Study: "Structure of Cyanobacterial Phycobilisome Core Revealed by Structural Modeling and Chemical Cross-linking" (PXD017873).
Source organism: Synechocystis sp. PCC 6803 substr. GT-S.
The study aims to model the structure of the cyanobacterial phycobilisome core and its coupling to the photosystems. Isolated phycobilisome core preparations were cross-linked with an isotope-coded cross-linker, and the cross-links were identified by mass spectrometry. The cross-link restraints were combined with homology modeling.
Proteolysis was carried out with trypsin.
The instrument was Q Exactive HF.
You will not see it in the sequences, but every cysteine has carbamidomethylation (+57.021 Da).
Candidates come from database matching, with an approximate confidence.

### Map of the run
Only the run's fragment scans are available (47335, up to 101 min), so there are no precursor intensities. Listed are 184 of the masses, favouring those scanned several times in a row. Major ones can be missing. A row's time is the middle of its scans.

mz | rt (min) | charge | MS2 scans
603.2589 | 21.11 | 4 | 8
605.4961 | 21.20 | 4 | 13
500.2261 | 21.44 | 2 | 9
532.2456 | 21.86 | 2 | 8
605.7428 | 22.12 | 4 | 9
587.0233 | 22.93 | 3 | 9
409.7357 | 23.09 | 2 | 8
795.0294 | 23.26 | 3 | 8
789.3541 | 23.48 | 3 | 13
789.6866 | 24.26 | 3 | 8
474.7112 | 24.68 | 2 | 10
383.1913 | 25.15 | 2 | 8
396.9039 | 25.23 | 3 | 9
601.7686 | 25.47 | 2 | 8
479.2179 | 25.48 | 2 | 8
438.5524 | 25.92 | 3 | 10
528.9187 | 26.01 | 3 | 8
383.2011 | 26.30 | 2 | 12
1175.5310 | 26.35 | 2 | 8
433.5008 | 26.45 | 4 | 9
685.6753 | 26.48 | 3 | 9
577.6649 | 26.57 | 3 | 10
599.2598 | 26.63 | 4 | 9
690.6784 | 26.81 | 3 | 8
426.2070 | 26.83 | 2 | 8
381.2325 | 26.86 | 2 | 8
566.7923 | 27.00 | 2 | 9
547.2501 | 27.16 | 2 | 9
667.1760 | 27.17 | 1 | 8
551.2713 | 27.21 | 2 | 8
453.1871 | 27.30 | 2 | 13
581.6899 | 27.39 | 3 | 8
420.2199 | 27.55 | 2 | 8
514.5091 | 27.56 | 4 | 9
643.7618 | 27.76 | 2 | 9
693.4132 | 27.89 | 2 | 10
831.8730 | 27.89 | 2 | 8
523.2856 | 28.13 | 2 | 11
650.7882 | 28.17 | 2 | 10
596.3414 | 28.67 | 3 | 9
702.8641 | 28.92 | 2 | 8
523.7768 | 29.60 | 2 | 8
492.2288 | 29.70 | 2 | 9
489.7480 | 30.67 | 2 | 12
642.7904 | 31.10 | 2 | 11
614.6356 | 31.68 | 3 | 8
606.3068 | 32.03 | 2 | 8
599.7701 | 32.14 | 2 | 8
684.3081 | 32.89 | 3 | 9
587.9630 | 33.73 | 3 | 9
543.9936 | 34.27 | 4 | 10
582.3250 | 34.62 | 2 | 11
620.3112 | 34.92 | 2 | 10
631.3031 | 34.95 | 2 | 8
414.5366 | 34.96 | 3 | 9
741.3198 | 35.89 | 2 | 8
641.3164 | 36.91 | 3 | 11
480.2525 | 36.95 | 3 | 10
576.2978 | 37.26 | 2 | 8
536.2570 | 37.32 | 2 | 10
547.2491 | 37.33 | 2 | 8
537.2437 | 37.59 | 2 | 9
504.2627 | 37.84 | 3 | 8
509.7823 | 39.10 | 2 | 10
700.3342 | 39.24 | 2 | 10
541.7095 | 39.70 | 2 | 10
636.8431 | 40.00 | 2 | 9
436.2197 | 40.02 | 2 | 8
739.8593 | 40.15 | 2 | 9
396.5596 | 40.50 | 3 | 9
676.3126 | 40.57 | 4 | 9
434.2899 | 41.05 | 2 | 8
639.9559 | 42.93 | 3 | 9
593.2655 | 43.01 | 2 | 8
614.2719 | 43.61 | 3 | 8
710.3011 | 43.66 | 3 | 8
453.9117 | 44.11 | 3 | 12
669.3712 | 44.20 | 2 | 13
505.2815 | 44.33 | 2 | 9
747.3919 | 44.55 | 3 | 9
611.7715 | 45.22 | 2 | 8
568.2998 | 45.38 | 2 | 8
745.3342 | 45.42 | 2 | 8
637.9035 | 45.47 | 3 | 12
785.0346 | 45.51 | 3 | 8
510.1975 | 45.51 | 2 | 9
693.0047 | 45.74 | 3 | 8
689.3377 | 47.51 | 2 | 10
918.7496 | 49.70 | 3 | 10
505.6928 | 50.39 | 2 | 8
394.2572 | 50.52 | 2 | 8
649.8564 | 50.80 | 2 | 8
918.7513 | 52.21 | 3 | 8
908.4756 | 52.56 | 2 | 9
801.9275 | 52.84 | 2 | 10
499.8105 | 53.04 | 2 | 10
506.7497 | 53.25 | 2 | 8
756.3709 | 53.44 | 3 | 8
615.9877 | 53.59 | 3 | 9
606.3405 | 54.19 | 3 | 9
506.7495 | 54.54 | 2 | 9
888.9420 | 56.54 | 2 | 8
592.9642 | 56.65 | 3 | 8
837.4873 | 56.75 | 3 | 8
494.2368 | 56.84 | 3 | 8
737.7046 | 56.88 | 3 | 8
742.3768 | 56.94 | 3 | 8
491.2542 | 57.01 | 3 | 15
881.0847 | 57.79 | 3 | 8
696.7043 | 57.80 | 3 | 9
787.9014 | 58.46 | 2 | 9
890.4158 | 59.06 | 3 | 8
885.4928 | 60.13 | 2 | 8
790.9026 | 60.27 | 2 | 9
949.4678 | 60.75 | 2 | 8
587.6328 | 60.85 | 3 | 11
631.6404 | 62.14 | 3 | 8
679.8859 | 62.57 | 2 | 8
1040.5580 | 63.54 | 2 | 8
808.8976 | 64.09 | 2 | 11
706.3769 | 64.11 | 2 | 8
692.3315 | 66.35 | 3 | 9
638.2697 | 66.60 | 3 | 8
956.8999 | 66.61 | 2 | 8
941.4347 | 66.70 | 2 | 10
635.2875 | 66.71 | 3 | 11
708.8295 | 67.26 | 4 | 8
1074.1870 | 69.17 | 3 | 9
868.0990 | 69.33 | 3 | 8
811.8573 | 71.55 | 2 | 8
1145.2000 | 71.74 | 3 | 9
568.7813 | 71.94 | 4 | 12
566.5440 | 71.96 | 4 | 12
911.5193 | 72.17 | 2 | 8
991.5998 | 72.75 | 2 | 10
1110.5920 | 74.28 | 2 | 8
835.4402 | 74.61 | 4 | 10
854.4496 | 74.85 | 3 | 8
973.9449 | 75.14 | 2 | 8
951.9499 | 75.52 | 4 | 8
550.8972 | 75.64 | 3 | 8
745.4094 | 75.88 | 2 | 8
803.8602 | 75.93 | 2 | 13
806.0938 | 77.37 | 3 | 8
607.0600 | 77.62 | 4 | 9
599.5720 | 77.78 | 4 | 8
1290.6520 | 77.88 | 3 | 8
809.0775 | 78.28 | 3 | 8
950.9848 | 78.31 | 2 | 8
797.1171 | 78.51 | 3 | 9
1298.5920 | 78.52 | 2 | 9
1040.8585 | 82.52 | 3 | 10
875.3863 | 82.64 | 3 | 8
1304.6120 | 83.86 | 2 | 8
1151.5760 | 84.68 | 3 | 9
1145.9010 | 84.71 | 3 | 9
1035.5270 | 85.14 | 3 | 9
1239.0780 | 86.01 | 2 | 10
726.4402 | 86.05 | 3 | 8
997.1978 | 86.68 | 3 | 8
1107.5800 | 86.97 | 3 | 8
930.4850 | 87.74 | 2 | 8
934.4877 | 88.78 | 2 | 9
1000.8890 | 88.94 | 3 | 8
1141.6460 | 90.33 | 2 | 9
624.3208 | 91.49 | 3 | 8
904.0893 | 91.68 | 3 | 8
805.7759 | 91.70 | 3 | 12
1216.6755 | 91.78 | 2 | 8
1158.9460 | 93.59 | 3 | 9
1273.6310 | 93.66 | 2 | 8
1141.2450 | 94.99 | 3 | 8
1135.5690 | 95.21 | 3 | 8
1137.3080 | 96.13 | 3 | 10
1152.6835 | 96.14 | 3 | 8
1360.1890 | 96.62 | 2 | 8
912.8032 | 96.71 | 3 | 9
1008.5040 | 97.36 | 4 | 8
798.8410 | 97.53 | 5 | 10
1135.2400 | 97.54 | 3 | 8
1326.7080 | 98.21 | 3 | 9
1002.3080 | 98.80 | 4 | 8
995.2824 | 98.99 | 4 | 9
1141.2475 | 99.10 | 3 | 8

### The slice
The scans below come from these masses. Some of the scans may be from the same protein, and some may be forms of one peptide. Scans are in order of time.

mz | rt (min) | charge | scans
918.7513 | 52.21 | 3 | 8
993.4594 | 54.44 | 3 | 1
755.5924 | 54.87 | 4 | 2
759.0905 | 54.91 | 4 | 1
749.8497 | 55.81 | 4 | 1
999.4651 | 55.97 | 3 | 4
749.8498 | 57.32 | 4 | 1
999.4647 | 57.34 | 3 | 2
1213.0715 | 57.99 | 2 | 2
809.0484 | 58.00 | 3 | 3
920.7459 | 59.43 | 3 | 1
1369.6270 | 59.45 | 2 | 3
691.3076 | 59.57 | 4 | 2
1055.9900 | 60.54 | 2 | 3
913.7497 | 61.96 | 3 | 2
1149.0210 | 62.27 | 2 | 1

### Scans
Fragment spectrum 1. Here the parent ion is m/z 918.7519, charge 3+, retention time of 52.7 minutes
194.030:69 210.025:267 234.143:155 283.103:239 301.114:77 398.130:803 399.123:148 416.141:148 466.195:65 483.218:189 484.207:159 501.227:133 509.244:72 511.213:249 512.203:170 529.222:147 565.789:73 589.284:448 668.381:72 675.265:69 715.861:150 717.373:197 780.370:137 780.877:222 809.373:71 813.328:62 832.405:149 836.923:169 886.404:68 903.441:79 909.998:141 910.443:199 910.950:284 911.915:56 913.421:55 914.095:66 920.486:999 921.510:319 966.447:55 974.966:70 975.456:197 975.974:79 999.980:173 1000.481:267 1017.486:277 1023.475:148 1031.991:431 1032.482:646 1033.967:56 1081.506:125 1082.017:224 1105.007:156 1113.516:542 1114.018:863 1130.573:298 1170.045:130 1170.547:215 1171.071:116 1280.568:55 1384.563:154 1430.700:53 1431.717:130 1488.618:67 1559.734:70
Assignments: y2 +SK 234.143, y5 +PEE 589.284, y6 +K 717.373, y7 +D 832.405, y8 +A 903.441, y9 +N 1017.486, y9^2 509.244, y10 +I 1130.573, y10^2 565.789, y13 +SNV 1430.700, y13^2 715.861, y14 +E 1559.734, y14^2 780.370, y15^2 +I 836.923, y16^2 +M[Oxidation] 910.443, y17^2 +E 974.966, y18^2 +N 1031.991, y19^2 +Y 1113.516, y20^2 +L 1170.045, b3 +EGN 301.114, b4 +D 416.141, b5 +L 529.222, y8-NH3 886.404, y17-NH3^2 966.447, y18-CH4SO^2 999.980, y18-NH3^2 1023.475, y19-NH3^2 1105.007, b3-H2O 283.103, b4-H2O 398.130, b4-NH3 399.123, b5-H2O 511.213, b5-NH3 512.203, b6-NH3 675.265, a5 501.227, y14^2 iso1 780.877, y16^2 iso1 910.950, y18-CH4SO^2 iso1 1000.481, y19^2 iso1 1114.018, y20^2 iso1 1170.547
Match: EGNDLYNEM[Oxidation]IESNVINADKPEESK
P(correct): 99%
From: ATP synthase subunit beta (atpD, P26527)

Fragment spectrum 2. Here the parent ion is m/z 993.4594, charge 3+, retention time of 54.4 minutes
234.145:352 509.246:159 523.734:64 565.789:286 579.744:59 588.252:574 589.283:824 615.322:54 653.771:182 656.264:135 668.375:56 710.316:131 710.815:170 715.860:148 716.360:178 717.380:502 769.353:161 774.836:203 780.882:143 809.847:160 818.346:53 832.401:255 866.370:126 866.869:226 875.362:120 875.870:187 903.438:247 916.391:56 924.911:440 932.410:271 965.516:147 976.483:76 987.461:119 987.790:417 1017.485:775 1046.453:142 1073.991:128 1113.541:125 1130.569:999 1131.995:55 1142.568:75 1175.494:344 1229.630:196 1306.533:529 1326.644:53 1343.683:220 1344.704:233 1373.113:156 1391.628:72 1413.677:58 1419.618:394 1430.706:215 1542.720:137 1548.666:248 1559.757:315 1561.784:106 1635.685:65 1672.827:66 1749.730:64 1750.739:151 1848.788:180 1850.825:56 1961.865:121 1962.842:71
Compared with scan 1, the neutral mass is about 224.12 Da heavier. The peaks in common include that scan's y8, y9, y9^2, y10, y10^2, y13, y13^2 and y14.
Assignments: y2 +SK 234.145, y5 +PEE 589.283, y6 +K 717.380, y7 +D 832.401, y8 +A 903.438, y9 +N 1017.485, y9^2 509.246, y10 +I 1130.569, y10^2 565.789, y11 +V 1229.630, y11^2 615.322, y12 +N 1343.683, y13 +S 1430.706, y13^2 715.860, y14 +E 1559.757, y15 +I 1672.827, b6 656.264, b7 +L 769.353, b8 +Y 932.410, b9 +N 1046.453, b9^2 523.734, b10 +E 1175.494, b10^2 588.252, b11 +M 1306.533, b11^2 653.771, b12 +I 1419.618, b12^2 710.316, b13 +E 1548.666, b13^2 774.836, b14 +S 1635.685, b14^2 818.346, b15 +N 1749.730, b15^2 875.362, b16 +V 1848.788, b16^2 924.911, b17 +I 1961.865, b19^2 +NA 1073.991, b24^2 1373.113, y10-NH3 1113.541, y12-NH3 1326.644, y13-NH3 1413.677, y14-NH3 1542.720, b10-NH3^2 579.744, b14-NH3^2 809.847, b15-H2O^2 866.370, b15-NH3^2 866.869, b16-NH3^2 916.391, a12 1391.628, precursor-H2O^3 987.461, precursor-NH3^3 987.790, b12^2 iso1 710.815, y13^2 iso1 716.360, b15^2 iso1 875.870
Match: TREGN[Ammonia-loss]DLYNEMIESNVINADKPEESK
P(correct): 65%
Other candidates: other, 35%
From: ATP synthase subunit beta (atpD, P26527), if the peptide is right

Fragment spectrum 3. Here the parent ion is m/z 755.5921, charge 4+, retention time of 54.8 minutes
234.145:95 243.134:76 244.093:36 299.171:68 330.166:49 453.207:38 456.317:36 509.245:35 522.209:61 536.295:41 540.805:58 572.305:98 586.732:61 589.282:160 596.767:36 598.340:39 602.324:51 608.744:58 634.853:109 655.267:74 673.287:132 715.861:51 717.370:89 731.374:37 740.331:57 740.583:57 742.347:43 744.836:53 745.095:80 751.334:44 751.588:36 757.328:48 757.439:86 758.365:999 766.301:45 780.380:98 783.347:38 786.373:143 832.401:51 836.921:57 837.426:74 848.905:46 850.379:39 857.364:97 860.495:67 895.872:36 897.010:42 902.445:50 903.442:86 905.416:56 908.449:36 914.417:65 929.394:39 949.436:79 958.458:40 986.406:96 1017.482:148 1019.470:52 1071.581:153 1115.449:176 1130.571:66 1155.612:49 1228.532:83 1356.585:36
Compared with scan 1, this peptide measures about 265.11 Da heavier. Recurring here: that scan's y5, y6, y7, y8, y9, y9^2, y10 and y13^2.
Assignments: y2 +SK 234.145, y5 +PEE 589.282, y6 +K 717.370, y7 +D 832.401, y8 +A 903.442, y9 +N 1017.482, y9^2 509.245, y10 +I 1130.571, y13^2 +SNV 715.861, y15^2 +IE[Cation:Al] 848.905, y16^2 +M 914.417, b6 673.287, b7 +L 786.373, b8 +Y 949.436, b10^2 +NE 596.767, b15^2 895.872, b24^3 929.394, y14-H2O^2 783.347, y16-H2O^2 905.416, b6-H2O 655.267, precursor-NH3^4 751.334, int INA 299.171, precursor-NH3^4 iso1 751.588
Match: TREGNDLYNEMIESNVINADKPEESK and an aluminium ion in place of three protons (+23.958 Da), position not fixed by the fragments
P(correct): 90%
From: ATP synthase subunit beta (atpD, P26527)

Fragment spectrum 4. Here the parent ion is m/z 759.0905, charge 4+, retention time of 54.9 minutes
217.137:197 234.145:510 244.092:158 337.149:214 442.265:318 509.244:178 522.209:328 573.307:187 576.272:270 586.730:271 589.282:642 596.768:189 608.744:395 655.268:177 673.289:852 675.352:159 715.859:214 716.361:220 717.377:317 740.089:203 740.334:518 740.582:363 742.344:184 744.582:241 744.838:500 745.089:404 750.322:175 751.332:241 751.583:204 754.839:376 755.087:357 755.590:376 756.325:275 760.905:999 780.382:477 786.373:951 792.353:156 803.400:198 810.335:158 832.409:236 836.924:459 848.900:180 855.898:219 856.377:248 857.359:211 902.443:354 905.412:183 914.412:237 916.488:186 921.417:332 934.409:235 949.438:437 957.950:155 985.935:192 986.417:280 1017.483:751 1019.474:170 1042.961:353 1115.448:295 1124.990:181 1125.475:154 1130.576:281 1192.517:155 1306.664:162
Compared with scan 3, this peptide measures about 13.99 Da heavier. Recurring here: scan 3's y2, y5, y6, y7, y9, y9^2, y10 and y13^2. Shifted by that mass, divided by the ion's charge: that scan's y15^2 to 855.898, y16^2 to 921.417.
Assignments: y2 +SK 234.145, y5 +PEE 589.282, y6 +K 717.377, y7 +D 832.409, y9 +NA 1017.483, y9^2 509.244, y10 +I 1130.576, y13^2 +SNV 715.859, y15^2 +IE[Cation:Ca] 855.898, y16^2 +M 921.417, y17^2 +E 985.935, y18^2 +N 1042.961, b6 673.289, b6^2 337.149, b7 +L 786.373, b8 +Y 949.438, b10 +NE 1192.517, b10^2 596.768, precursor-NH3^4 754.839, y13^2 iso1 716.361, precursor-NH3^4 iso1 755.087
Match: TREGNDLYNEMIESNVINADKPEESK and a calcium ion in place of two protons (+37.947 Da), position not fixed by the fragments
P(correct): 90%
From: ATP synthase subunit beta (atpD, P26527)

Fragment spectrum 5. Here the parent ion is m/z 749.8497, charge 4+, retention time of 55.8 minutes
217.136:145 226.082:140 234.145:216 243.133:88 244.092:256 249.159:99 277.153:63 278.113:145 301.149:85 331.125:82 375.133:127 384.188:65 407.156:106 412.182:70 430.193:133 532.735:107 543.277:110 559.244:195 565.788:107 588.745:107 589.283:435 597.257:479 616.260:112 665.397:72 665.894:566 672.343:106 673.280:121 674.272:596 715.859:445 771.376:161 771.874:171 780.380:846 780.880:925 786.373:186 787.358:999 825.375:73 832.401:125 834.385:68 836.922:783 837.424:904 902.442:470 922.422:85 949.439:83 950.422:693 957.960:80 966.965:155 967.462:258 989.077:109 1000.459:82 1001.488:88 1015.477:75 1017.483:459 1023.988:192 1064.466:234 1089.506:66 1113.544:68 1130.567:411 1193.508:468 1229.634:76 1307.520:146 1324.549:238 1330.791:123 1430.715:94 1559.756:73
Compared with scan 3, the neutral mass is about 22.97 Da lighter. The peaks in common include scan 3's y2, y5, y7, y9, y10 and y13^2.
Assignments: y2 +SK 234.145, y5 +PEE 589.283, y7 +DK 832.401, y9 +NA 1017.483, y10 +I 1130.567, y10^2 565.788, y11 +V 1229.634, y12^2 +N 672.343, y13 +S 1430.715, y13^2 715.859, y14 +E 1559.756, y14^2 780.380, y15^2 +I 836.922, y16^2 +M 902.442, y17^2 +E 966.965, y18^2 +N 1023.988, b5 559.244, b6 +D 674.272, b7 +L 787.358, b8 +Y 950.422, b9 +N 1064.466, b9^2 532.735, b10 +E 1193.508, b10^2 597.257, b11 +M 1324.549, y9-NH3 1000.459, y10-NH3 1113.544, y14-H2O^2 771.376, y14-NH3^2 771.874, y17-H2O^2 957.960, y18-NH3^2 1015.477, b10-NH3^2 588.745, b11-NH3 1307.520, a8 922.422, int NE-H2O 226.082, int IE 243.133, int NE 244.092, int LY-CO 249.159, int LY 277.153, int YN 278.113, int SNV 301.149, int ESN 331.125, int NEM 375.133, int YNE 407.156, int ESNV 430.193, y14^2 iso1 780.880, y15^2 iso1 837.424, y17^2 iso1 967.462
Match: TREGN[Deamidated]DLYNEMIESNVINADKPEESK
P(correct): 95%
From: ATP synthase subunit beta (atpD, P26527)

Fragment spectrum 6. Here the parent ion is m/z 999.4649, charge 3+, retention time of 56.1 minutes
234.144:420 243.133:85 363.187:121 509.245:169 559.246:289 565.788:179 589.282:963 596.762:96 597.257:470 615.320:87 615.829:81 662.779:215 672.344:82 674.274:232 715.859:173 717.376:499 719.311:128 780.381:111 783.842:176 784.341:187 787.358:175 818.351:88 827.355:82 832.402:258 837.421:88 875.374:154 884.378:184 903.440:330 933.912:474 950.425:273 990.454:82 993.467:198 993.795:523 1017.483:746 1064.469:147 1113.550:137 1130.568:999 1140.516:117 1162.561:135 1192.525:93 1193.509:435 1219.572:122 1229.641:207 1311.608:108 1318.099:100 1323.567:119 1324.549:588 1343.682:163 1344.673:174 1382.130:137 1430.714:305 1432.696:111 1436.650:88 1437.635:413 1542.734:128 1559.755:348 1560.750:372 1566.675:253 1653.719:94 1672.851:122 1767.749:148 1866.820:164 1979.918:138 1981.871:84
Same neutral mass as scan 5, at another charge and at about the same time. The peaks in common include that scan's y10, y10^2, y11, y12^2, y13, y13^2, y14 and y14^2.
Assignments: y2 +SK 234.144, y3 +E 363.187, y5 +PE 589.282, y6 +K 717.376, y7 +D 832.402, y8 +A 903.440, y9 +N 1017.483, y9^2 509.245, y10 +I 1130.568, y10^2 565.788, y11 +V 1229.641, y11^2 615.320, y12 +N 1343.682, y12^2 672.344, y13 +S 1430.714, y13^2 715.859, y14 +E 1559.755, y14^2 780.381, y15 +I 1672.851, y21^2 1219.572, b5 559.246, b6 +D 674.274, b7 +L 787.358, b8 +Y 950.425, b9 +N 1064.469, b10 +E 1193.509, b10^2 597.257, b11 +M 1324.549, b11^2 662.779, b12 +I 1437.635, b13 +E 1566.675, b13^2 783.842, b14 +S 1653.719, b14^2 827.355, b15 +N 1767.749, b15^2 884.378, b16 +V 1866.820, b16^2 933.912, b17 +I 1979.918, b17^2 990.454, b20^2 +NAD 1140.516, b24^2 1382.130, y10-NH3 1113.550, y14-NH3 1542.734, b14-H2O^2 818.351, b15-H2O^2 875.374, precursor-H2O^3 993.467, precursor-NH3^3 993.795, int IE 243.133, b13^2 iso1 784.341, y14 iso1 1560.750
Match: TREGN[Deamidated]DLYNEMIESNVINADKPEESK
P(correct): 95%
From: ATP synthase subunit beta (atpD, P26527)

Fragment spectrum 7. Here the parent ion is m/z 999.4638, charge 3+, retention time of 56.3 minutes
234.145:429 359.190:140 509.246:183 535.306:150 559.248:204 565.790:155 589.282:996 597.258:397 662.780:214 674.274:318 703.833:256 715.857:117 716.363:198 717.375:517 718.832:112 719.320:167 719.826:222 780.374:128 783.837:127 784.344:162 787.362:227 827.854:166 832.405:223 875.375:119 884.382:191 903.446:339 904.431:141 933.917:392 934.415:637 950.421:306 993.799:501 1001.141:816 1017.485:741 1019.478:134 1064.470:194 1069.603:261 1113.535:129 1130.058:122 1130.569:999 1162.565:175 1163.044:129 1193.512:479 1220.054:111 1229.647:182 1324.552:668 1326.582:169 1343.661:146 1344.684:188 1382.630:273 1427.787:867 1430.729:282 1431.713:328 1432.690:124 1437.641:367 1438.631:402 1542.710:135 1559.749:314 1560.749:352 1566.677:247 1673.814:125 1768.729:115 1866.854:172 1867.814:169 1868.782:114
Same neutral mass as scan 5, at another charge and at about the same time. Recurring here: that scan's y9, y10, y10^2, y11, y13, y13^2, y14 and y14^2.
Assignments: y2 +SK 234.145, y5 +PEE 589.282, y6 +K 717.375, y6^2 359.190, y7 +D 832.405, y8 +A 903.446, y9 +N 1017.485, y9^2 509.246, y10 +I 1130.569, y10^2 565.790, y11 +V 1229.647, y12 +N 1343.661, y13 +S 1430.729, y13^2 715.857, y14 +E 1559.749, y14^2 780.374, b5 559.248, b6 +D 674.274, b7 +L 787.362, b8 +Y 950.421, b9 +N 1064.470, b10 +E 1193.512, b10^2 597.258, b11 +M 1324.552, b11^2 662.780, b12 +I 1437.641, b12^2 719.320, b13 +E 1566.677, b13^2 783.837, b15^2 +SN 884.382, b16 +V 1866.854, b16^2 933.917, y10-NH3 1113.535, y14-NH3 1542.710, b15-H2O^2 875.375, precursor-NH3^3 993.799, y13^2 iso1 716.363, b12^2 iso1 719.826, b13^2 iso1 784.344, b16^2 iso1 934.415, y14 iso1 1560.749
Match: TREGN[Deamidated]DLYNEMIESNVINADKPEESK
P(correct): 95%
From: ATP synthase subunit beta (atpD, P26527)

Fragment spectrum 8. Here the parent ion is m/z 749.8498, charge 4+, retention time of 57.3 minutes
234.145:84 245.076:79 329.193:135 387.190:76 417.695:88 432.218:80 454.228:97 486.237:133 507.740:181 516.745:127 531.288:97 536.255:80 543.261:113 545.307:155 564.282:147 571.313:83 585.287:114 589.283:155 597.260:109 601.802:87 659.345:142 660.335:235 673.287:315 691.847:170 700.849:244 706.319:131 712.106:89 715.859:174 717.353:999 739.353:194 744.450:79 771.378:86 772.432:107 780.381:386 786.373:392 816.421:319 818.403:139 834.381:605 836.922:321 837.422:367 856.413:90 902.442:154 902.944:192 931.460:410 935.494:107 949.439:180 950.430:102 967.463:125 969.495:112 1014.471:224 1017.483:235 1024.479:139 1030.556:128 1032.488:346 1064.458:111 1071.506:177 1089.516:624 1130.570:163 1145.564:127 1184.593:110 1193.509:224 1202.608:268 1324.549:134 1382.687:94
The same precursor as scan 5, but 2 min later. A modification may sit on another residue here, which would move the fragments between the two sites. Recurring here: that scan's y2, y5, y9, y10, y13^2, y14^2, y15^2 and y16^2.
Assignments: y2 +SK 234.145, y5 +PEE 589.283, y9 1017.483, y10 +I 1130.570, y13^2 +SNV 715.859, y14^2 +E 780.381, y15^2 +I 836.922, y16^2 +M 902.442, y18^2 +N[Deamidated]E 1024.479, b6 673.287, b7 +L 786.373, b8 +Y 949.439, b9 +N[Deamidated] 1064.458, b10 +E 1193.509, b10^2 597.260, b11 +M 1324.549, y14-H2O^2 771.378, y15^2 iso1 837.422, y16^2 iso1 902.944
Match: TREGNDLYN[Deamidated]EMIESNVINADKPEESK
P(correct): 90%
From: ATP synthase subunit beta (atpD, P26527)

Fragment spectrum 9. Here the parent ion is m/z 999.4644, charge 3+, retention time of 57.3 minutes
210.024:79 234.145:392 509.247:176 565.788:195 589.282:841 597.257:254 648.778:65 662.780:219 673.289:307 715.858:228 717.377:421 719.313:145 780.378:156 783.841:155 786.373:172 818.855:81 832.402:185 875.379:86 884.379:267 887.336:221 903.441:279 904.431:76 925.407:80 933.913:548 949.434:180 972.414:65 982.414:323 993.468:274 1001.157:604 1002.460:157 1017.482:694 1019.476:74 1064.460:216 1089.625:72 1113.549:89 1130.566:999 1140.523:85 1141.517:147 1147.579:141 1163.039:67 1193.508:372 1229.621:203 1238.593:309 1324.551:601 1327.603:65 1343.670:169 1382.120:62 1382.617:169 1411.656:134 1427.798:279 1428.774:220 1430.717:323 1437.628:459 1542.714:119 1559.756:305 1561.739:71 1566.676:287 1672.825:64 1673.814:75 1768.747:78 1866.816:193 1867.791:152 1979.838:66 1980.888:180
Same neutral mass as scan 8, at another charge and at about the same time. Recurring here: scan 8's b10^2, b11, y2, y5, y9, y10, y13^2 and y14^2.
Assignments: y2 +SK 234.145, y5 +PEE 589.282, y6 +K 717.377, y7 +D 832.402, y8 +A 903.441, y9 +N 1017.482, y9^2 509.247, y10 +I 1130.566, y10^2 565.788, y11 +V 1229.621, y12 +N 1343.670, y13 +S 1430.717, y13^2 715.858, y14 +E 1559.756, y14^2 780.378, y15 +I 1672.825, b6 673.289, b7 +L 786.373, b8 +Y 949.434, b9 +N[Deamidated] 1064.460, b10 +E 1193.508, b10^2 597.257, b11 +M 1324.551, b11^2 662.780, b12 +I 1437.628, b12^2 719.313, b13 +E 1566.676, b13^2 783.841, b15^2 +SN 884.379, b16 +V 1866.816, b16^2 933.913, b24^2 1382.120, y10-NH3 1113.549, y14-NH3 1542.714, b15-H2O^2 875.379, b16-NH3^2 925.407, precursor-H2O^3 993.468, b24^2 iso1 1382.617, y15 iso1 1673.814
Match: TREGNDLYN[Deamidated]EMIESNVINADKPEESK
P(correct): 99%
From: ATP synthase subunit beta (atpD, P26527)

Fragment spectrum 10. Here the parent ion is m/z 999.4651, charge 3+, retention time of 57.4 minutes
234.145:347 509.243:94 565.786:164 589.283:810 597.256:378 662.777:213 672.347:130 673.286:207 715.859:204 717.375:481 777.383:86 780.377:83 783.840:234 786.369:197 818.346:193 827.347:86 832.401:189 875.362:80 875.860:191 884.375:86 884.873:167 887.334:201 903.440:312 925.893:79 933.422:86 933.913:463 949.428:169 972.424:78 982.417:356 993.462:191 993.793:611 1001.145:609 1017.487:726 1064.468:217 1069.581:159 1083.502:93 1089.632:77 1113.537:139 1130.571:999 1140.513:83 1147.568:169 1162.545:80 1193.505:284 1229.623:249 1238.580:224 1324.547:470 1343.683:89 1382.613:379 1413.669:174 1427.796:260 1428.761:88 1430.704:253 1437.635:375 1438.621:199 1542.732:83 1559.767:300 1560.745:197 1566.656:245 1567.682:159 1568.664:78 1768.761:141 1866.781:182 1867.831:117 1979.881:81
Same precursor as scan 6. A modification may sit on another residue here, which would move the fragments between the two sites. The peaks in common include scan 6's y10^2, y11, y12, y12^2, y13, y13^2, y14 and y14^2.
Assignments: y2 +SK 234.145, y5 +PEE 589.283, y6 +K 717.375, y7 +D 832.401, y8 +A 903.440, y9 +N 1017.487, y9^2 509.243, y10 +I 1130.571, y10^2 565.786, y11 +V 1229.623, y12 +N 1343.683, y12^2 672.347, y13 +S 1430.704, y13^2 715.859, y14 +E 1559.767, y14^2 780.377, y20^2 1162.545, b6 673.286, b7 +L 786.369, b8 +Y 949.428, b9 +N[Deamidated] 1064.468, b10 +E 1193.505, b10^2 597.256, b11 +M 1324.547, b11^2 662.777, b12 +I 1437.635, b13 +E 1566.656, b13^2 783.840, b14^2 +S 827.347, b15^2 +N 884.375, b16 +V 1866.781, b16^2 933.913, b17 +I 1979.881, b20^2 +NAD 1140.513, y10-NH3 1113.537, y13-NH3 1413.669, y14-NH3 1542.732, b14-H2O^2 818.346, b15-H2O^2 875.362, b15-NH3^2 875.860, precursor-H2O^3 993.462, precursor-NH3^3 993.793, b15^2 iso1 884.873
Match: TREGNDLYN[Deamidated]EMIESNVINADKPEESK
P(correct): 98%
From: ATP synthase subunit beta (atpD, P26527)

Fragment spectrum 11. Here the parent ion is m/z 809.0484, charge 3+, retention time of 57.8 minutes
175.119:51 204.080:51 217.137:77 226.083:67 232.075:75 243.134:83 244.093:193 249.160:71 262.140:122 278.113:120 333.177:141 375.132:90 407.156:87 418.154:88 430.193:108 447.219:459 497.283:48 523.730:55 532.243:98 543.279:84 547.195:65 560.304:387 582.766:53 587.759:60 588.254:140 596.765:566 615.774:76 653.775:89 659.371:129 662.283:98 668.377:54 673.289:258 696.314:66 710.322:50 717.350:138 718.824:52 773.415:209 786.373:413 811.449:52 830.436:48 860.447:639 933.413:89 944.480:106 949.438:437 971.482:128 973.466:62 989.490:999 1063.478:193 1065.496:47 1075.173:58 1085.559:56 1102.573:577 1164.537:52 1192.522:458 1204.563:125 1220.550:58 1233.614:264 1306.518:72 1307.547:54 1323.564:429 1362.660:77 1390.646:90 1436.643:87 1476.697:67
Against scan 8, this peptide measures about 571.25 Da lighter. The peaks in common include that scan's b6, b7 and b8.
Assignments: y2 +DK 262.140, y3 +A 333.177, y4 +N 447.219, y5 +I 560.304, y6 +V 659.371, y7 +N 773.415, y8 +S 860.447, y9 +E 989.490, y10 +I 1102.573, y11 +M 1233.614, y12 +E 1362.660, y13 +N 1476.697, b6 673.289, b7 +L 786.373, b8 +Y 949.438, b9 +N 1063.478, b9^2 532.243, b10 +E 1192.522, b10^2 596.765, b11 +M 1323.564, b11^2 662.283, b12 +I 1436.643, b12^2 718.824, b16^2 933.413, y4-NH3 430.193, y5-NH3 543.279, y9-H2O 971.482, b9-NH3^2 523.730, b10-H2O^2 587.759, b10-NH3^2 588.254, b11-NH3^2 653.775, int NE-H2O 226.083, int IE 243.134, int NE 244.093, int YN 278.113, int NEM 375.132, int YNE 407.156
Match: TREGNDLYNEMIESNVINADK
P(correct): 99%
From: ATP synthase subunit beta (atpD, P26527)

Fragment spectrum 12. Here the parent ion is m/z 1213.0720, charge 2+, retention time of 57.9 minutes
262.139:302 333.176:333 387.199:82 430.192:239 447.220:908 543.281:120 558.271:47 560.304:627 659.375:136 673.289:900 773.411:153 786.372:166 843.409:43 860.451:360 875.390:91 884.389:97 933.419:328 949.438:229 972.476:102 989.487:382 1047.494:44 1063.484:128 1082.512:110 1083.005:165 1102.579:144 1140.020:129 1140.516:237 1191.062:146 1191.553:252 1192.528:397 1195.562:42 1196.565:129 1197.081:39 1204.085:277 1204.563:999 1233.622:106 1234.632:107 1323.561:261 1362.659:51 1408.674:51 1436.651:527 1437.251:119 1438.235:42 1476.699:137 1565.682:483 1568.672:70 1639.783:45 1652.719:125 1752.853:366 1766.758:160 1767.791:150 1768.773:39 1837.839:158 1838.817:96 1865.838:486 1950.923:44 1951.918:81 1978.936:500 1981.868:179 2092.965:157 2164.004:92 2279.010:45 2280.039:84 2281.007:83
Same neutral mass as scan 11, in a different charge state and at about the same time. Recurring here: scan 11's y6, y7, y8, y9, y10, y11, y12 and y13.
Assignments: y2 +DK 262.139, y3 +A 333.176, y4 +N 447.220, y5 +I 560.304, y6 +V 659.375, y7 +N 773.411, y8 +S 860.451, y9 +E 989.487, y10 +I 1102.579, y11 +M 1233.622, y12 +E 1362.659, y13 +N 1476.699, y14 +Y 1639.783, y15 +L 1752.853, b3 +TRE 387.199, b5 +GN 558.271, b6 +D 673.289, b7 +L 786.372, b8 +Y 949.438, b9 +N 1063.484, b10 +E 1192.528, b11 +M 1323.561, b12 +I 1436.651, b13 +E 1565.682, b14 +S 1652.719, b15 +N 1766.758, b16 +V 1865.838, b16^2 933.419, b17 +I 1978.936, b18 +N 2092.965, b19 +A 2164.004, b19^2 1082.512, b20 +D 2279.010, b20^2 1140.020, y4-NH3 430.192, y5-NH3 543.281, y8-NH3 843.409, y9-NH3 972.476, b15-NH3^2 875.390, a16 1837.839, a17 1950.923, precursor-H2O^2 1204.085, precursor-NH3^2 1204.563, b19^2 iso1 1083.005, b20^2 iso1 1140.516, y11 iso1 1234.632, a17 iso1 1951.918
Match: TREGNDLYNEMIESNVINADK
P(correct): 99%
From: ATP synthase subunit beta (atpD, P26527)

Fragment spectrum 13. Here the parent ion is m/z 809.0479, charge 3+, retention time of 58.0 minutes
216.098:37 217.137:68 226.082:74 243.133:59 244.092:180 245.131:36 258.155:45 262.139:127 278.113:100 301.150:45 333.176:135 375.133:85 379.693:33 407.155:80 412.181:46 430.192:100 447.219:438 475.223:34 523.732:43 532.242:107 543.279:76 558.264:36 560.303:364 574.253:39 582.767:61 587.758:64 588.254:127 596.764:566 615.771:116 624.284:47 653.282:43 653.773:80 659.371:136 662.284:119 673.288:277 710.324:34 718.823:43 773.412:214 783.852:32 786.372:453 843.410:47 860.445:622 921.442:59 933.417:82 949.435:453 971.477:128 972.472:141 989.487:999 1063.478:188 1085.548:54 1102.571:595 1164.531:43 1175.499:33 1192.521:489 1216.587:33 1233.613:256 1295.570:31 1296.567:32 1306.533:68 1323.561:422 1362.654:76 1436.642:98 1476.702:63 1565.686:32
The same precursor as scan 11 and at about the same time. Recurring here: scan 11's y6, y7, y8, y9, y10, y11, y12 and y13.
Assignments: y2 +DK 262.139, y3 +A 333.176, y4 +N 447.219, y5 +I 560.303, y6 +V 659.371, y7 +N 773.412, y8 +S 860.445, y9 +E 989.487, y10 +I 1102.571, y11 +M 1233.613, y12 +E 1362.654, y13 +N 1476.702, b2 +TR 258.155, b5 +EGN 558.264, b6 +D 673.288, b7 +L 786.372, b8 +Y 949.435, b8^2 475.223, b9 +N 1063.478, b9^2 532.242, b10 +E 1192.521, b10^2 596.764, b11 +M 1323.561, b11^2 662.284, b12 +I 1436.642, b12^2 718.823, b13 +E 1565.686, b16^2 +SNV 933.417, y4-NH3 430.192, y5-NH3 543.279, y9-H2O 971.477, y10-NH3 1085.548, y11-NH3 1216.587, b9-NH3^2 523.732, b10-NH3 1175.499, b10-H2O^2 587.758, b10-NH3^2 588.254, b11-NH3 1306.533, b11-H2O^2 653.282, b11-NH3^2 653.773, a8 921.442, a10 1164.531, a11 1295.570, int NE-CO 216.098, int MI-CO 217.137, int NE-H2O 226.082, int IE 243.133, int NE 244.092, int MI 245.131, int YN 278.113, int SNV 301.150, int NEM 375.133, int YNE 407.155, a11 iso1 1296.567
Match: TREGNDLYNEMIESNVINADK
P(correct): 99%
From: ATP synthase subunit beta (atpD, P26527)

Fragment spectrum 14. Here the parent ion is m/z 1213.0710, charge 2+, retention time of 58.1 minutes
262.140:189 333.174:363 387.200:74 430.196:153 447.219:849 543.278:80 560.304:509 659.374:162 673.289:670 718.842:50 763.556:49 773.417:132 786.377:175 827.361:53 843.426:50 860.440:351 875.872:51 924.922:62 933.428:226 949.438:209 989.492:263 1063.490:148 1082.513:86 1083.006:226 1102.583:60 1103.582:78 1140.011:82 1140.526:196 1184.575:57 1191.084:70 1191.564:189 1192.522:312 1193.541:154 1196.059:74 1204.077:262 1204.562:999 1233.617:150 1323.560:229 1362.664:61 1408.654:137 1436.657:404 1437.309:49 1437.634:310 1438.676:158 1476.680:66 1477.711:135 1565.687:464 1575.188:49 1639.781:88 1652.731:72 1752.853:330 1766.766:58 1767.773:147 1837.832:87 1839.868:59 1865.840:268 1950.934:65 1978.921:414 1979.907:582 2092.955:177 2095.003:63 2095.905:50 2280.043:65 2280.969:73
Same precursor as scan 12 and at about the same time. The peaks in common include scan 12's y8, y9, y10, y11, y12, y13, y14 and y15.
Assignments: y2 +DK 262.140, y3 +A 333.174, y4 +N 447.219, y5 +I 560.304, y6 +V 659.374, y7 +N 773.417, y8 +S 860.440, y9 +E 989.492, y10 +I 1102.583, y11 +M 1233.617, y12 +E 1362.664, y13 +N 1476.680, y14 +Y 1639.781, y15 +L 1752.853, b3 +TRE 387.200, b6 +GND 673.289, b7 +L 786.377, b8 +Y 949.438, b9 +N 1063.490, b10 +E 1192.522, b11 +M 1323.560, b12 +I 1436.657, b13 +E 1565.687, b14 +S 1652.731, b15 +N 1766.766, b16 +V 1865.840, b16^2 933.428, b17 +I 1978.921, b18 +N 2092.955, b19^2 +A 1082.513, b20^2 +D 1140.011, y4-NH3 430.196, y5-NH3 543.278, y8-NH3 843.426, b16-NH3^2 924.922, a12 1408.654, a16 1837.832, a17 1950.934, precursor-H2O^2 1204.077, precursor-NH3^2 1204.562, y10 iso1 1103.582
Match: TREGNDLYNEMIESNVINADK
P(correct): 99%
From: ATP synthase subunit beta (atpD, P26527)

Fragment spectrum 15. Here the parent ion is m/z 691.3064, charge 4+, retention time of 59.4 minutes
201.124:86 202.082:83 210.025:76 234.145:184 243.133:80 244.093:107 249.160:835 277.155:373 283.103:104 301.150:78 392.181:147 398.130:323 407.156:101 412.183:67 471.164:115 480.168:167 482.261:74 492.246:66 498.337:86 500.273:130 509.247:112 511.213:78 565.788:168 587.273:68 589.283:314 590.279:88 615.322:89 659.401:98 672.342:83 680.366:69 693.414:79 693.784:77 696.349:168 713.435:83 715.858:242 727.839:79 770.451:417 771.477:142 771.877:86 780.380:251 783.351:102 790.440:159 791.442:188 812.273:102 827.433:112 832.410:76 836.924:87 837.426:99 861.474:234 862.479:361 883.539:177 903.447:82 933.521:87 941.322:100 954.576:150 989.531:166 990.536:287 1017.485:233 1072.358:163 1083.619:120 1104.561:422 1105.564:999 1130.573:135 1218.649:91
Assignments: y2 +SK 234.145, y5 +PEE 589.283, y7 +DK 832.410, y8 +A 903.447, y9 +N 1017.485, y9^2 509.247, y10 +I 1130.573, y10^2 565.788, y11^2 +V 615.322, y12^2 +N 672.342, y13^2 +S 715.858, y14^2 +E 780.380, y15^2 +I 836.924, y14-NH3^2 771.877, b3-H2O 283.103, b4-H2O 398.130, b5-H2O 511.213, b8-H2O 941.322, b9-H2O 1072.358, int SNV 301.150, int DLY 392.181, y15^2 iso1 837.426
Match: EGNDLYNEMIESNVINADKPEESK, carrying an aluminium ion in place of three protons (+23.958 Da) at an undetermined site
P(correct): 40%
Other candidates: other, 60%
From: ATP synthase subunit beta (atpD, P26527), if the peptide is right

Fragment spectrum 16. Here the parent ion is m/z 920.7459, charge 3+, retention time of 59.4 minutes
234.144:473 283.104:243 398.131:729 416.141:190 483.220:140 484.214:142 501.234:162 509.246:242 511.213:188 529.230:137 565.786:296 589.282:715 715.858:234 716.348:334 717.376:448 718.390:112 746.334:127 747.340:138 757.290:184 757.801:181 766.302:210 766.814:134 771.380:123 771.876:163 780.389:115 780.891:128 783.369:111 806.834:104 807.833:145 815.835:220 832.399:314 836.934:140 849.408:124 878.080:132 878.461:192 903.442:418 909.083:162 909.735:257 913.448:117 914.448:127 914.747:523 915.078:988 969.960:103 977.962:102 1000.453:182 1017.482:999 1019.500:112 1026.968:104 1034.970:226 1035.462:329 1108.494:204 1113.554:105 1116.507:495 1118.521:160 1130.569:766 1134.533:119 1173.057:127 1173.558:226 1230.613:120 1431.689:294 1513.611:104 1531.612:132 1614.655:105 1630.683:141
Relative to scan 1, the neutral mass is about 5.98 Da heavier. Recurring here: scan 1's y7, y8, y9, y9^2, y10, y10^2, y13^2 and y15^2. Moved by the same mass, divided by the ion's charge: that scan's y17^2 to 977.962, y18^2 to 1034.970, y19^2 to 1116.507, y20^2 to 1173.057.
Assignments: y2 +SK 234.144, y5 +PEE 589.282, y6 +K 717.376, y7 +D 832.399, y8 +A 903.442, y9 +N 1017.482, y9^2 509.246, y10 +I 1130.569, y10^2 565.786, y13^2 +SNV 715.858, y14^2 +E 780.389, y15^2 +I 836.934, y17^2 +E[Cation:Na]M 977.962, y18^2 +N 1034.970, y19^2 +Y 1116.507, y20^2 +L 1173.057, b4 416.141, b5 +L 529.230, b13 1531.612, b14 +V 1630.683, y9-NH3 1000.453, y10-NH3 1113.554, y14-H2O^2 771.380, y14-NH3^2 771.876, b3-H2O 283.104, b4-H2O 398.131, b5-H2O 511.213, precursor-H2O^3 914.747, precursor-NH3^3 915.078, y14^2 iso1 780.891, y20^2 iso1 1173.558
Match: EGNDLYNEMIESNVINADKPEESK with a sodium ion in place of a proton (+21.982 Da) (unlocalised)
P(correct): 90%
From: ATP synthase subunit beta (atpD, P26527)

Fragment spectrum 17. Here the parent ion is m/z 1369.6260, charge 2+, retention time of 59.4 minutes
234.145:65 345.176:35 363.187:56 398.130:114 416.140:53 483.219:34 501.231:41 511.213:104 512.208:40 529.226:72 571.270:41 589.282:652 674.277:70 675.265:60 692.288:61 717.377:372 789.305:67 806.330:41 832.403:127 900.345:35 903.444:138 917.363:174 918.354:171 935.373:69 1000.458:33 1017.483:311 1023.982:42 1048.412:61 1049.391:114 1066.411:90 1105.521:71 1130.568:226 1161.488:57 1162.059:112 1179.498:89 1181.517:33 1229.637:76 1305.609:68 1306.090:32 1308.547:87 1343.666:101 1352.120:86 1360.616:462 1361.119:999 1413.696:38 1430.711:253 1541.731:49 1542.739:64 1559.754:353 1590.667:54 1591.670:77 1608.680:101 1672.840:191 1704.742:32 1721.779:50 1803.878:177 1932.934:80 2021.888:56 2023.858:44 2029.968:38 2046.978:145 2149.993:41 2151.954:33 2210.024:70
Against scan 1, this peptide measures about 16.00 Da lighter. Recurring here: scan 1's y5, y6, y7, y8, y9, y10, y13 and y14. Moved by the same mass, divided by the ion's charge: scan 1's y18^2 to 1023.982, y19^2 to 1105.521, y20^2 to 1162.059.
Assignments: y2 +SK 234.145, y3 +E 363.187, y5 +PE 589.282, y6 +K 717.377, y7 +D 832.403, y8 +A 903.444, y9 +N 1017.483, y10 +I 1130.568, y11 +V 1229.637, y13 +SN 1430.711, y14 +E 1559.754, y15 +I 1672.840, y16 +M 1803.878, y17 +E 1932.934, y18 +N 2046.978, y18^2 1023.982, y19 +Y 2210.024, y19^2 1105.521, y20^2 +L 1162.059, b4 416.140, b5 +L 529.226, b6 +Y 692.288, b7 +N 806.330, b8 +E 935.373, b9 +M 1066.411, b10 +I 1179.498, b11 +E 1308.547, b14 +SNV 1608.680, b15 +I 1721.779, b18 +NAD 2021.888, y3-H2O 345.176, y5-H2O 571.270, y9-NH3 1000.458, y13-NH3 1413.696, y14-H2O 1541.731, y14-NH3 1542.739, b4-H2O 398.130, b5-H2O 511.213, b6-H2O 674.277, b6-NH3 675.265, b7-NH3 789.305, b8-H2O 917.363, b8-NH3 918.354, b9-H2O 1048.412, b9-NH3 1049.391, b10-H2O 1161.488, b14-H2O 1590.667, b14-NH3 1591.670, b15-NH3 1704.742, a5 501.231, precursor-H2O^2 1360.616, precursor-NH3^2 1361.119
Match: EGNDLYNEMIESNVINADKPEESK
P(correct): 99%
From: ATP synthase subunit beta (atpD, P26527)

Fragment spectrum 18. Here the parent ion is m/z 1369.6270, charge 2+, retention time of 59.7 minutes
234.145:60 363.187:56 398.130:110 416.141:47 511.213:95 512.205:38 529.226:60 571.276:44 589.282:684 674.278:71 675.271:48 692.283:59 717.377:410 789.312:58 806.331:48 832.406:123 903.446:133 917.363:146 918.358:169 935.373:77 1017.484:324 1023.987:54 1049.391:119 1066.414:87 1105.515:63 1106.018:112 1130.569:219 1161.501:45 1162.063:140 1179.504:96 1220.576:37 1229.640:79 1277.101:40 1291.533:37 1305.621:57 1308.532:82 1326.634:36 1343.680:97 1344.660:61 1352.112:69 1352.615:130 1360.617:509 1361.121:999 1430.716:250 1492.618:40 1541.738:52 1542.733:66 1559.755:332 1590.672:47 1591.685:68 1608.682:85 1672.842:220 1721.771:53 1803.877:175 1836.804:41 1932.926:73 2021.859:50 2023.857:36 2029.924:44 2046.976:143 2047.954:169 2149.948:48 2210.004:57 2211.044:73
The same precursor as scan 17 and at about the same time. The peaks in common include that scan's y14, y15, y16, y17, y18, y18^2, y19^2 and y20^2.
Assignments: y2 +SK 234.145, y3 +E 363.187, y5 +PE 589.282, y6 +K 717.377, y7 +D 832.406, y8 +A 903.446, y9 +N 1017.484, y10 +I 1130.569, y11 +V 1229.640, y12 +N 1343.680, y13 +S 1430.716, y14 +E 1559.755, y15 +I 1672.842, y16 +M 1803.877, y17 +E 1932.926, y18 +N 2046.976, y18^2 1023.987, y19^2 +Y 1105.515, y20^2 +L 1162.063, b4 416.141, b5 +L 529.226, b6 +Y 692.283, b7 +N 806.331, b8 +E 935.373, b9 +M 1066.414, b10 +I 1179.504, b11 +E 1308.532, b14 +SNV 1608.682, b15 +I 1721.771, b18 +NAD 2021.859, y5-H2O 571.276, y14-H2O 1541.738, y14-NH3 1542.733, y18-NH3 2029.924, b4-H2O 398.130, b5-H2O 511.213, b6-H2O 674.278, b7-NH3 789.312, b8-H2O 917.363, b9-NH3 1049.391, b14-H2O 1590.672, precursor-H2O^2 1360.617, precursor-NH3^2 1361.121, y19^2 iso1 1106.018, b14-H2O iso1 1591.685
Match: EGNDLYNEMIESNVINADKPEESK
P(correct): 99%
From: ATP synthase subunit beta (atpD, P26527)

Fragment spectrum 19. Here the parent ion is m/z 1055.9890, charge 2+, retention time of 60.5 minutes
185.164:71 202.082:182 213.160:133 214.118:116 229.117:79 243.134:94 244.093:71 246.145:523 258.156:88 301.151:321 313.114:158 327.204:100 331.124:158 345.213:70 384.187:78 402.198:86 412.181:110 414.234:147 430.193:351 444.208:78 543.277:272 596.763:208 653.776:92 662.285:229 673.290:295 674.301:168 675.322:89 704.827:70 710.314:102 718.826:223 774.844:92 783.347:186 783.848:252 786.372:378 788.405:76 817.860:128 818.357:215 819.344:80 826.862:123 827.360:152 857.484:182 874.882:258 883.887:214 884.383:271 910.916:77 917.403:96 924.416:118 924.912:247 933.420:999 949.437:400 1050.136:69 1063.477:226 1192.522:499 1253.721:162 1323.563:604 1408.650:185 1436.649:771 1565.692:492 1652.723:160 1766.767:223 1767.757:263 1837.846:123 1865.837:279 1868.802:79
Compared with scan 13, the neutral mass is about 314.16 Da lighter. Shared peaks include scan 13's b10, b10^2, b11, b11^2, b12, b12^2, b13 and b16^2. Moved by the same mass: that scan's y5 to 246.145 (y2 here), y6 to 345.213 (y3 here).
Assignments: y2 +IN 246.145, y3 +V 345.213, b2 +TR 258.156, b6 673.290, b7 +L 786.372, b8 +Y 949.437, b9 +N 1063.477, b10 +E 1192.522, b10^2 596.763, b11 +M 1323.563, b11^2 662.285, b12 +I 1436.649, b12^2 718.826, b13 +E 1565.692, b13^2 783.347, b14 +S 1652.723, b14^2 826.862, b15 +N 1766.767, b15^2 883.887, b16 +V 1865.837, b16^2 933.420, y2-NH3 229.117, y3-H2O 327.204, b11-NH3^2 653.776, b12-NH3^2 710.314, b14-H2O^2 817.860, b14-NH3^2 818.357, b15-H2O^2 874.882, b16-H2O^2 924.416, b16-NH3^2 924.912, a12 1408.650, a16 1837.846, int VI-CO 185.164, int SN 202.082, int VI 213.160, int NV 214.118, int IE 243.134, int NE 244.093, int SNV 301.151, int ESN-H2O 313.114, int ESN 331.124, int SNVI 414.234, int ESNV 430.193, int IESN 444.208, b13^2 iso1 783.848, b14^2 iso1 827.360, b15^2 iso1 884.383, b15 iso1 1767.757
Match: TREGNDLYNEMIESNVIN
P(correct): 99%
From: ATP synthase subunit beta (atpD, P26527)

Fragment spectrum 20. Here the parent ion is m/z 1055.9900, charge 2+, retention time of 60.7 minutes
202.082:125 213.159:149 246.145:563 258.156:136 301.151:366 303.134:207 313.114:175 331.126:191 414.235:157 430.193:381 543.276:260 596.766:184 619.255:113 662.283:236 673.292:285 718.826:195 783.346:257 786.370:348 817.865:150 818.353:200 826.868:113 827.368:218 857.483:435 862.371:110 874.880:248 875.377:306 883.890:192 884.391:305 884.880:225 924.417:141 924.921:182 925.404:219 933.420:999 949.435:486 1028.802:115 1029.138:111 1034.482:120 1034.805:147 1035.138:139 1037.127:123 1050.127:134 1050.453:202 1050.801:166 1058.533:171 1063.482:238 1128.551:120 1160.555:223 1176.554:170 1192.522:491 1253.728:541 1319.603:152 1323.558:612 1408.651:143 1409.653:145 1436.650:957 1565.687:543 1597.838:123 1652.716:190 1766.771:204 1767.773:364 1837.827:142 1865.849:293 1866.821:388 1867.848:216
The same precursor as scan 19 and at about the same time. Recurring here: scan 19's b13^2, b14, b14^2, b15, b15^2, b16, b16^2 and y2.
Assignments: y2 +IN 246.145, b2 +TR 258.156, b6 673.292, b7 +L 786.370, b8 +Y 949.435, b9 +N 1063.482, b10 +E 1192.522, b10^2 596.766, b11 +M 1323.558, b11^2 662.283, b12 +I 1436.650, b12^2 718.826, b13 +E 1565.687, b13^2 783.346, b14 +S 1652.716, b14^2 826.868, b15 +N 1766.771, b15^2 883.890, b16 +V 1865.849, b16^2 933.420, b14-H2O^2 817.865, b14-NH3^2 818.353, b15-H2O^2 874.880, b15-NH3^2 875.377, b16-H2O^2 924.417, b16-NH3^2 924.921, a12 1408.651, a16 1837.827, int SN 202.082, int VI 213.159, int SNV 301.151, int ESN-H2O 313.114, int ESN 331.126, int SNVI 414.235, int ESNV 430.193, b14^2 iso1 827.368, b15^2 iso1 884.391, a12 iso1 1409.653, b15 iso1 1767.773
Match: TREGNDLYNEMIESNVIN
P(correct): 99%
From: ATP synthase subunit beta (atpD, P26527)

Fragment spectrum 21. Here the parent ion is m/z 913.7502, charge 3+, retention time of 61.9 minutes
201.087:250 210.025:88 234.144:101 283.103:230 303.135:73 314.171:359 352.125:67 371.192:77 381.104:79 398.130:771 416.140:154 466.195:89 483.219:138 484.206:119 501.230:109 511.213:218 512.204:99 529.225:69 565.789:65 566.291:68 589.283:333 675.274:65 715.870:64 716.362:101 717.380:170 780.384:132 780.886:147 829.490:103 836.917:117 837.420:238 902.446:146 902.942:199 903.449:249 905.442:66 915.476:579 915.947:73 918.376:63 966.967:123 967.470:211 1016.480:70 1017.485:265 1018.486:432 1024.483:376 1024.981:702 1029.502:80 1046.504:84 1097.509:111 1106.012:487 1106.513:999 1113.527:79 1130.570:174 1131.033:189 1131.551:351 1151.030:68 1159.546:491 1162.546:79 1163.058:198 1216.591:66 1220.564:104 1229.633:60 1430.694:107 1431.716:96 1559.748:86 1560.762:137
Against scan 18, the neutral mass is about 0.99 Da heavier. The peaks in common include scan 18's y5, y6, y8, y9, y10, y11, y13 and y14. Shifted by that mass, divided by the ion's charge: scan 18's y18^2 to 1024.483, y19^2 to 1106.012, y20^2 to 1162.546.
Assignments: y2 +SK 234.144, y5 +PEE 589.283, y6 +K 717.380, y8 +AD 903.449, y9 +N 1017.485, y10 +I 1130.570, y10^2 565.789, y11 +V 1229.633, y13 +SN 1430.694, y13^2 715.870, y14 +E 1559.748, y14^2 780.384, y15^2 +I 836.917, y16^2 +M 902.446, y17^2 +E 966.967, y18^2 +N[Deamidated] 1024.483, y19^2 +Y 1106.012, y20^2 +L 1162.546, b4 416.140, b5 +L 529.225, y10-NH3 1113.527, y19-NH3^2 1097.509, b3-H2O 283.103, b4-H2O 398.130, b5-H2O 511.213, b5-NH3 512.204, b6-NH3 675.274, a5 501.230, y10^2 iso1 566.291, y14^2 iso1 780.886, y16^2 iso1 902.942, y17^2 iso1 967.470, y18^2 iso1 1024.981, y19^2 iso1 1106.513, y20^2 iso1 1163.058, y14 iso1 1560.762
Match: EGNDLYN[Deamidated]EMIESNVINADKPEESK
P(correct): 70%
Other candidates: EGNDLYNEMIESN[Deamidated]VINADKPEESK, 25%
Positional isomers that this scan does not fully resolve.
From: ATP synthase subunit beta (atpD, P26527)

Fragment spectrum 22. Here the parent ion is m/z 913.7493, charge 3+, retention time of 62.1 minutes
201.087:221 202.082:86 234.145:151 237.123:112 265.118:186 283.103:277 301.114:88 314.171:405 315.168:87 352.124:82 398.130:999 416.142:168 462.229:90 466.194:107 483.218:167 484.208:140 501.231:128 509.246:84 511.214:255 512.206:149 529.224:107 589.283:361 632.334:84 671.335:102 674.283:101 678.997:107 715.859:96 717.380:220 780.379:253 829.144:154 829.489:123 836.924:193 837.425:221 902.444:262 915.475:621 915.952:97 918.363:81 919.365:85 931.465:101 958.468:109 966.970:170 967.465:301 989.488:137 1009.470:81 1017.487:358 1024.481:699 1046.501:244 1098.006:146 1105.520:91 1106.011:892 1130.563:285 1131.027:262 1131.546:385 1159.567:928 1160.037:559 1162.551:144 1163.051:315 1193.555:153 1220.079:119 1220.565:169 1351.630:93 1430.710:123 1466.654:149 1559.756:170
Against scan 18, this peptide measures about 0.99 Da heavier. Recurring here: that scan's b5, y2, y5, y6, y9, y10, y13 and y14. Moved by the same mass, divided by the ion's charge: that scan's y18^2 to 1024.481, y19^2 to 1106.011, y20^2 to 1162.551.
Assignments: y2 +SK 234.145, y5 +PEE 589.283, y6 +K 717.380, y9 +NAD 1017.487, y9^2 509.246, y10 +I 1130.563, y13 +SNV 1430.710, y13^2 715.859, y14 +E 1559.756, y14^2 780.379, y15^2 +I 836.924, y16^2 +M 902.444, y17^2 +E 966.970, y18^2 +N[Deamidated] 1024.481, y19^2 +Y 1106.011, y20^2 +L 1162.551, y21^2 +D 1220.079, b3 +EGN 301.114, b4 +D 416.142, b5 +L 529.224, b3-H2O 283.103, b4-H2O 398.130, b5-H2O 511.214, b5-NH3 512.206, b6-H2O 674.283, a5 501.231, int SN 202.082, int ADK 315.168, y15^2 iso1 837.425, y17^2 iso1 967.465, y20^2 iso1 1163.051
Match: EGNDLYN[Deamidated]EMIESNVINADKPEESK
P(correct): 98%
From: ATP synthase subunit beta (atpD, P26527)

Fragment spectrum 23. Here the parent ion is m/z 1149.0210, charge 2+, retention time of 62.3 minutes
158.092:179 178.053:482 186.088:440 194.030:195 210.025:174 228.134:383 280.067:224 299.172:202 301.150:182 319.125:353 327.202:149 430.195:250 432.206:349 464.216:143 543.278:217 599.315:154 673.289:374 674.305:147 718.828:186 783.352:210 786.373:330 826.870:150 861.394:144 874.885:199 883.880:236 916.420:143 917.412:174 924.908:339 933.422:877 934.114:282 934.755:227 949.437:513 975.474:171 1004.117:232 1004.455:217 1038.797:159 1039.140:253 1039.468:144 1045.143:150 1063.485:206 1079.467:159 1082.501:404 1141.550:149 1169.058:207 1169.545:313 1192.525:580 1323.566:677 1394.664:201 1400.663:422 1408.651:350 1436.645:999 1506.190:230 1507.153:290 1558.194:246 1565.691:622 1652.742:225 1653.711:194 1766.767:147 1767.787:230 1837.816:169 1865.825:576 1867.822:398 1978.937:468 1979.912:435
Relative to scan 13, this peptide measures about 128.09 Da lighter. Recurring here: scan 13's b8, b9, b10, b11, b12, b12^2, b13 and b16^2. Moved by the same mass: scan 13's y4 to 319.125 (y3 here), y5 to 432.206 (y4 here), y9 to 861.394 (y8 here).
Assignments: y3 +NAD 319.125, y4 +I 432.206, y8 861.394, b6 673.289, b7 +L 786.373, b8 +Y 949.437, b9 +N 1063.485, b10 +E 1192.525, b11 +M 1323.566, b12 +I 1436.645, b12^2 718.828, b13 +E 1565.691, b13^2 783.352, b14^2 +S 826.870, b15 +N 1766.767, b15^2 883.880, b16 +V 1865.825, b16^2 933.422, b17 +I 1978.937, b19^2 +NA 1082.501, b15-H2O^2 874.885, b16-NH3^2 924.908, a12 1408.651, int NA-CO 158.092, int NA 186.088, int IN 228.134, int INA 299.172, int SNV 301.150, int NVI 327.202, int ESNV 430.195
Match: TREGNDLYNEMIESNVINAD
P(correct): 99%
From: ATP synthase subunit beta (atpD, P26527)

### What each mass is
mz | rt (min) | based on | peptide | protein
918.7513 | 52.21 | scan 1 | EGNDLYNEM[Oxidation]IESNVINADKPEESK | atpD
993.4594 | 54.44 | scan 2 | TREGN[Ammonia-loss]DLYNEMIESNVINADKPEESK (uncertain) | atpD, if the peptide is right
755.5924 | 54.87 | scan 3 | TREGNDLYNEMIESNVINADKPEESK, carrying an aluminium ion in place of three protons (+23.958 Da) at an undetermined site | atpD
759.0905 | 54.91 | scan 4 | TREGNDLYNEMIESNVINADKPEESK + a calcium ion in place of two protons (+37.947 Da) (site open) | atpD
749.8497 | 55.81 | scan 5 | TREGN[Deamidated]DLYNEMIESNVINADKPEESK | atpD
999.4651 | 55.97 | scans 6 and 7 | TREGN[Deamidated]DLYNEMIESNVINADKPEESK | atpD
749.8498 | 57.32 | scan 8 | TREGNDLYN[Deamidated]EMIESNVINADKPEESK | atpD
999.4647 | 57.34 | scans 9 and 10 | TREGNDLYN[Deamidated]EMIESNVINADKPEESK | atpD
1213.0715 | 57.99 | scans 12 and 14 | TREGNDLYNEMIESNVINADK | atpD
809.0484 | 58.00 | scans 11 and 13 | TREGNDLYNEMIESNVINADK | atpD
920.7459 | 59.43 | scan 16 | EGNDLYNEMIESNVINADKPEESK + a sodium ion in place of a proton (+21.982 Da) (site open) | atpD
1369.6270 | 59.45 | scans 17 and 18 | EGNDLYNEMIESNVINADKPEESK | atpD
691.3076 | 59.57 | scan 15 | EGNDLYNEMIESNVINADKPEESK plus an aluminium ion in place of three protons (+23.958 Da), site not determined (only a guess) | atpD, if the peptide is right
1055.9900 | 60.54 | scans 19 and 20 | TREGNDLYNEMIESNVIN | atpD
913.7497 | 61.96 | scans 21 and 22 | EGNDLYN[Deamidated]EMIESNVINADKPEESK | atpD
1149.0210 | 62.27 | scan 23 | TREGNDLYNEMIESNVINAD | atpD

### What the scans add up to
- Scans 1, 3, 4, 5, 6, 7, 8, 9, 10, 11, 12, 13, 14, 16, 17, 18, 19, 20, 21, 22 and 23: 5 peptides of ATP synthase subunit beta (atpD, P26527). These scans cover residues 196-221 of its 483 residues. Scans 2 and 15 may belong here too.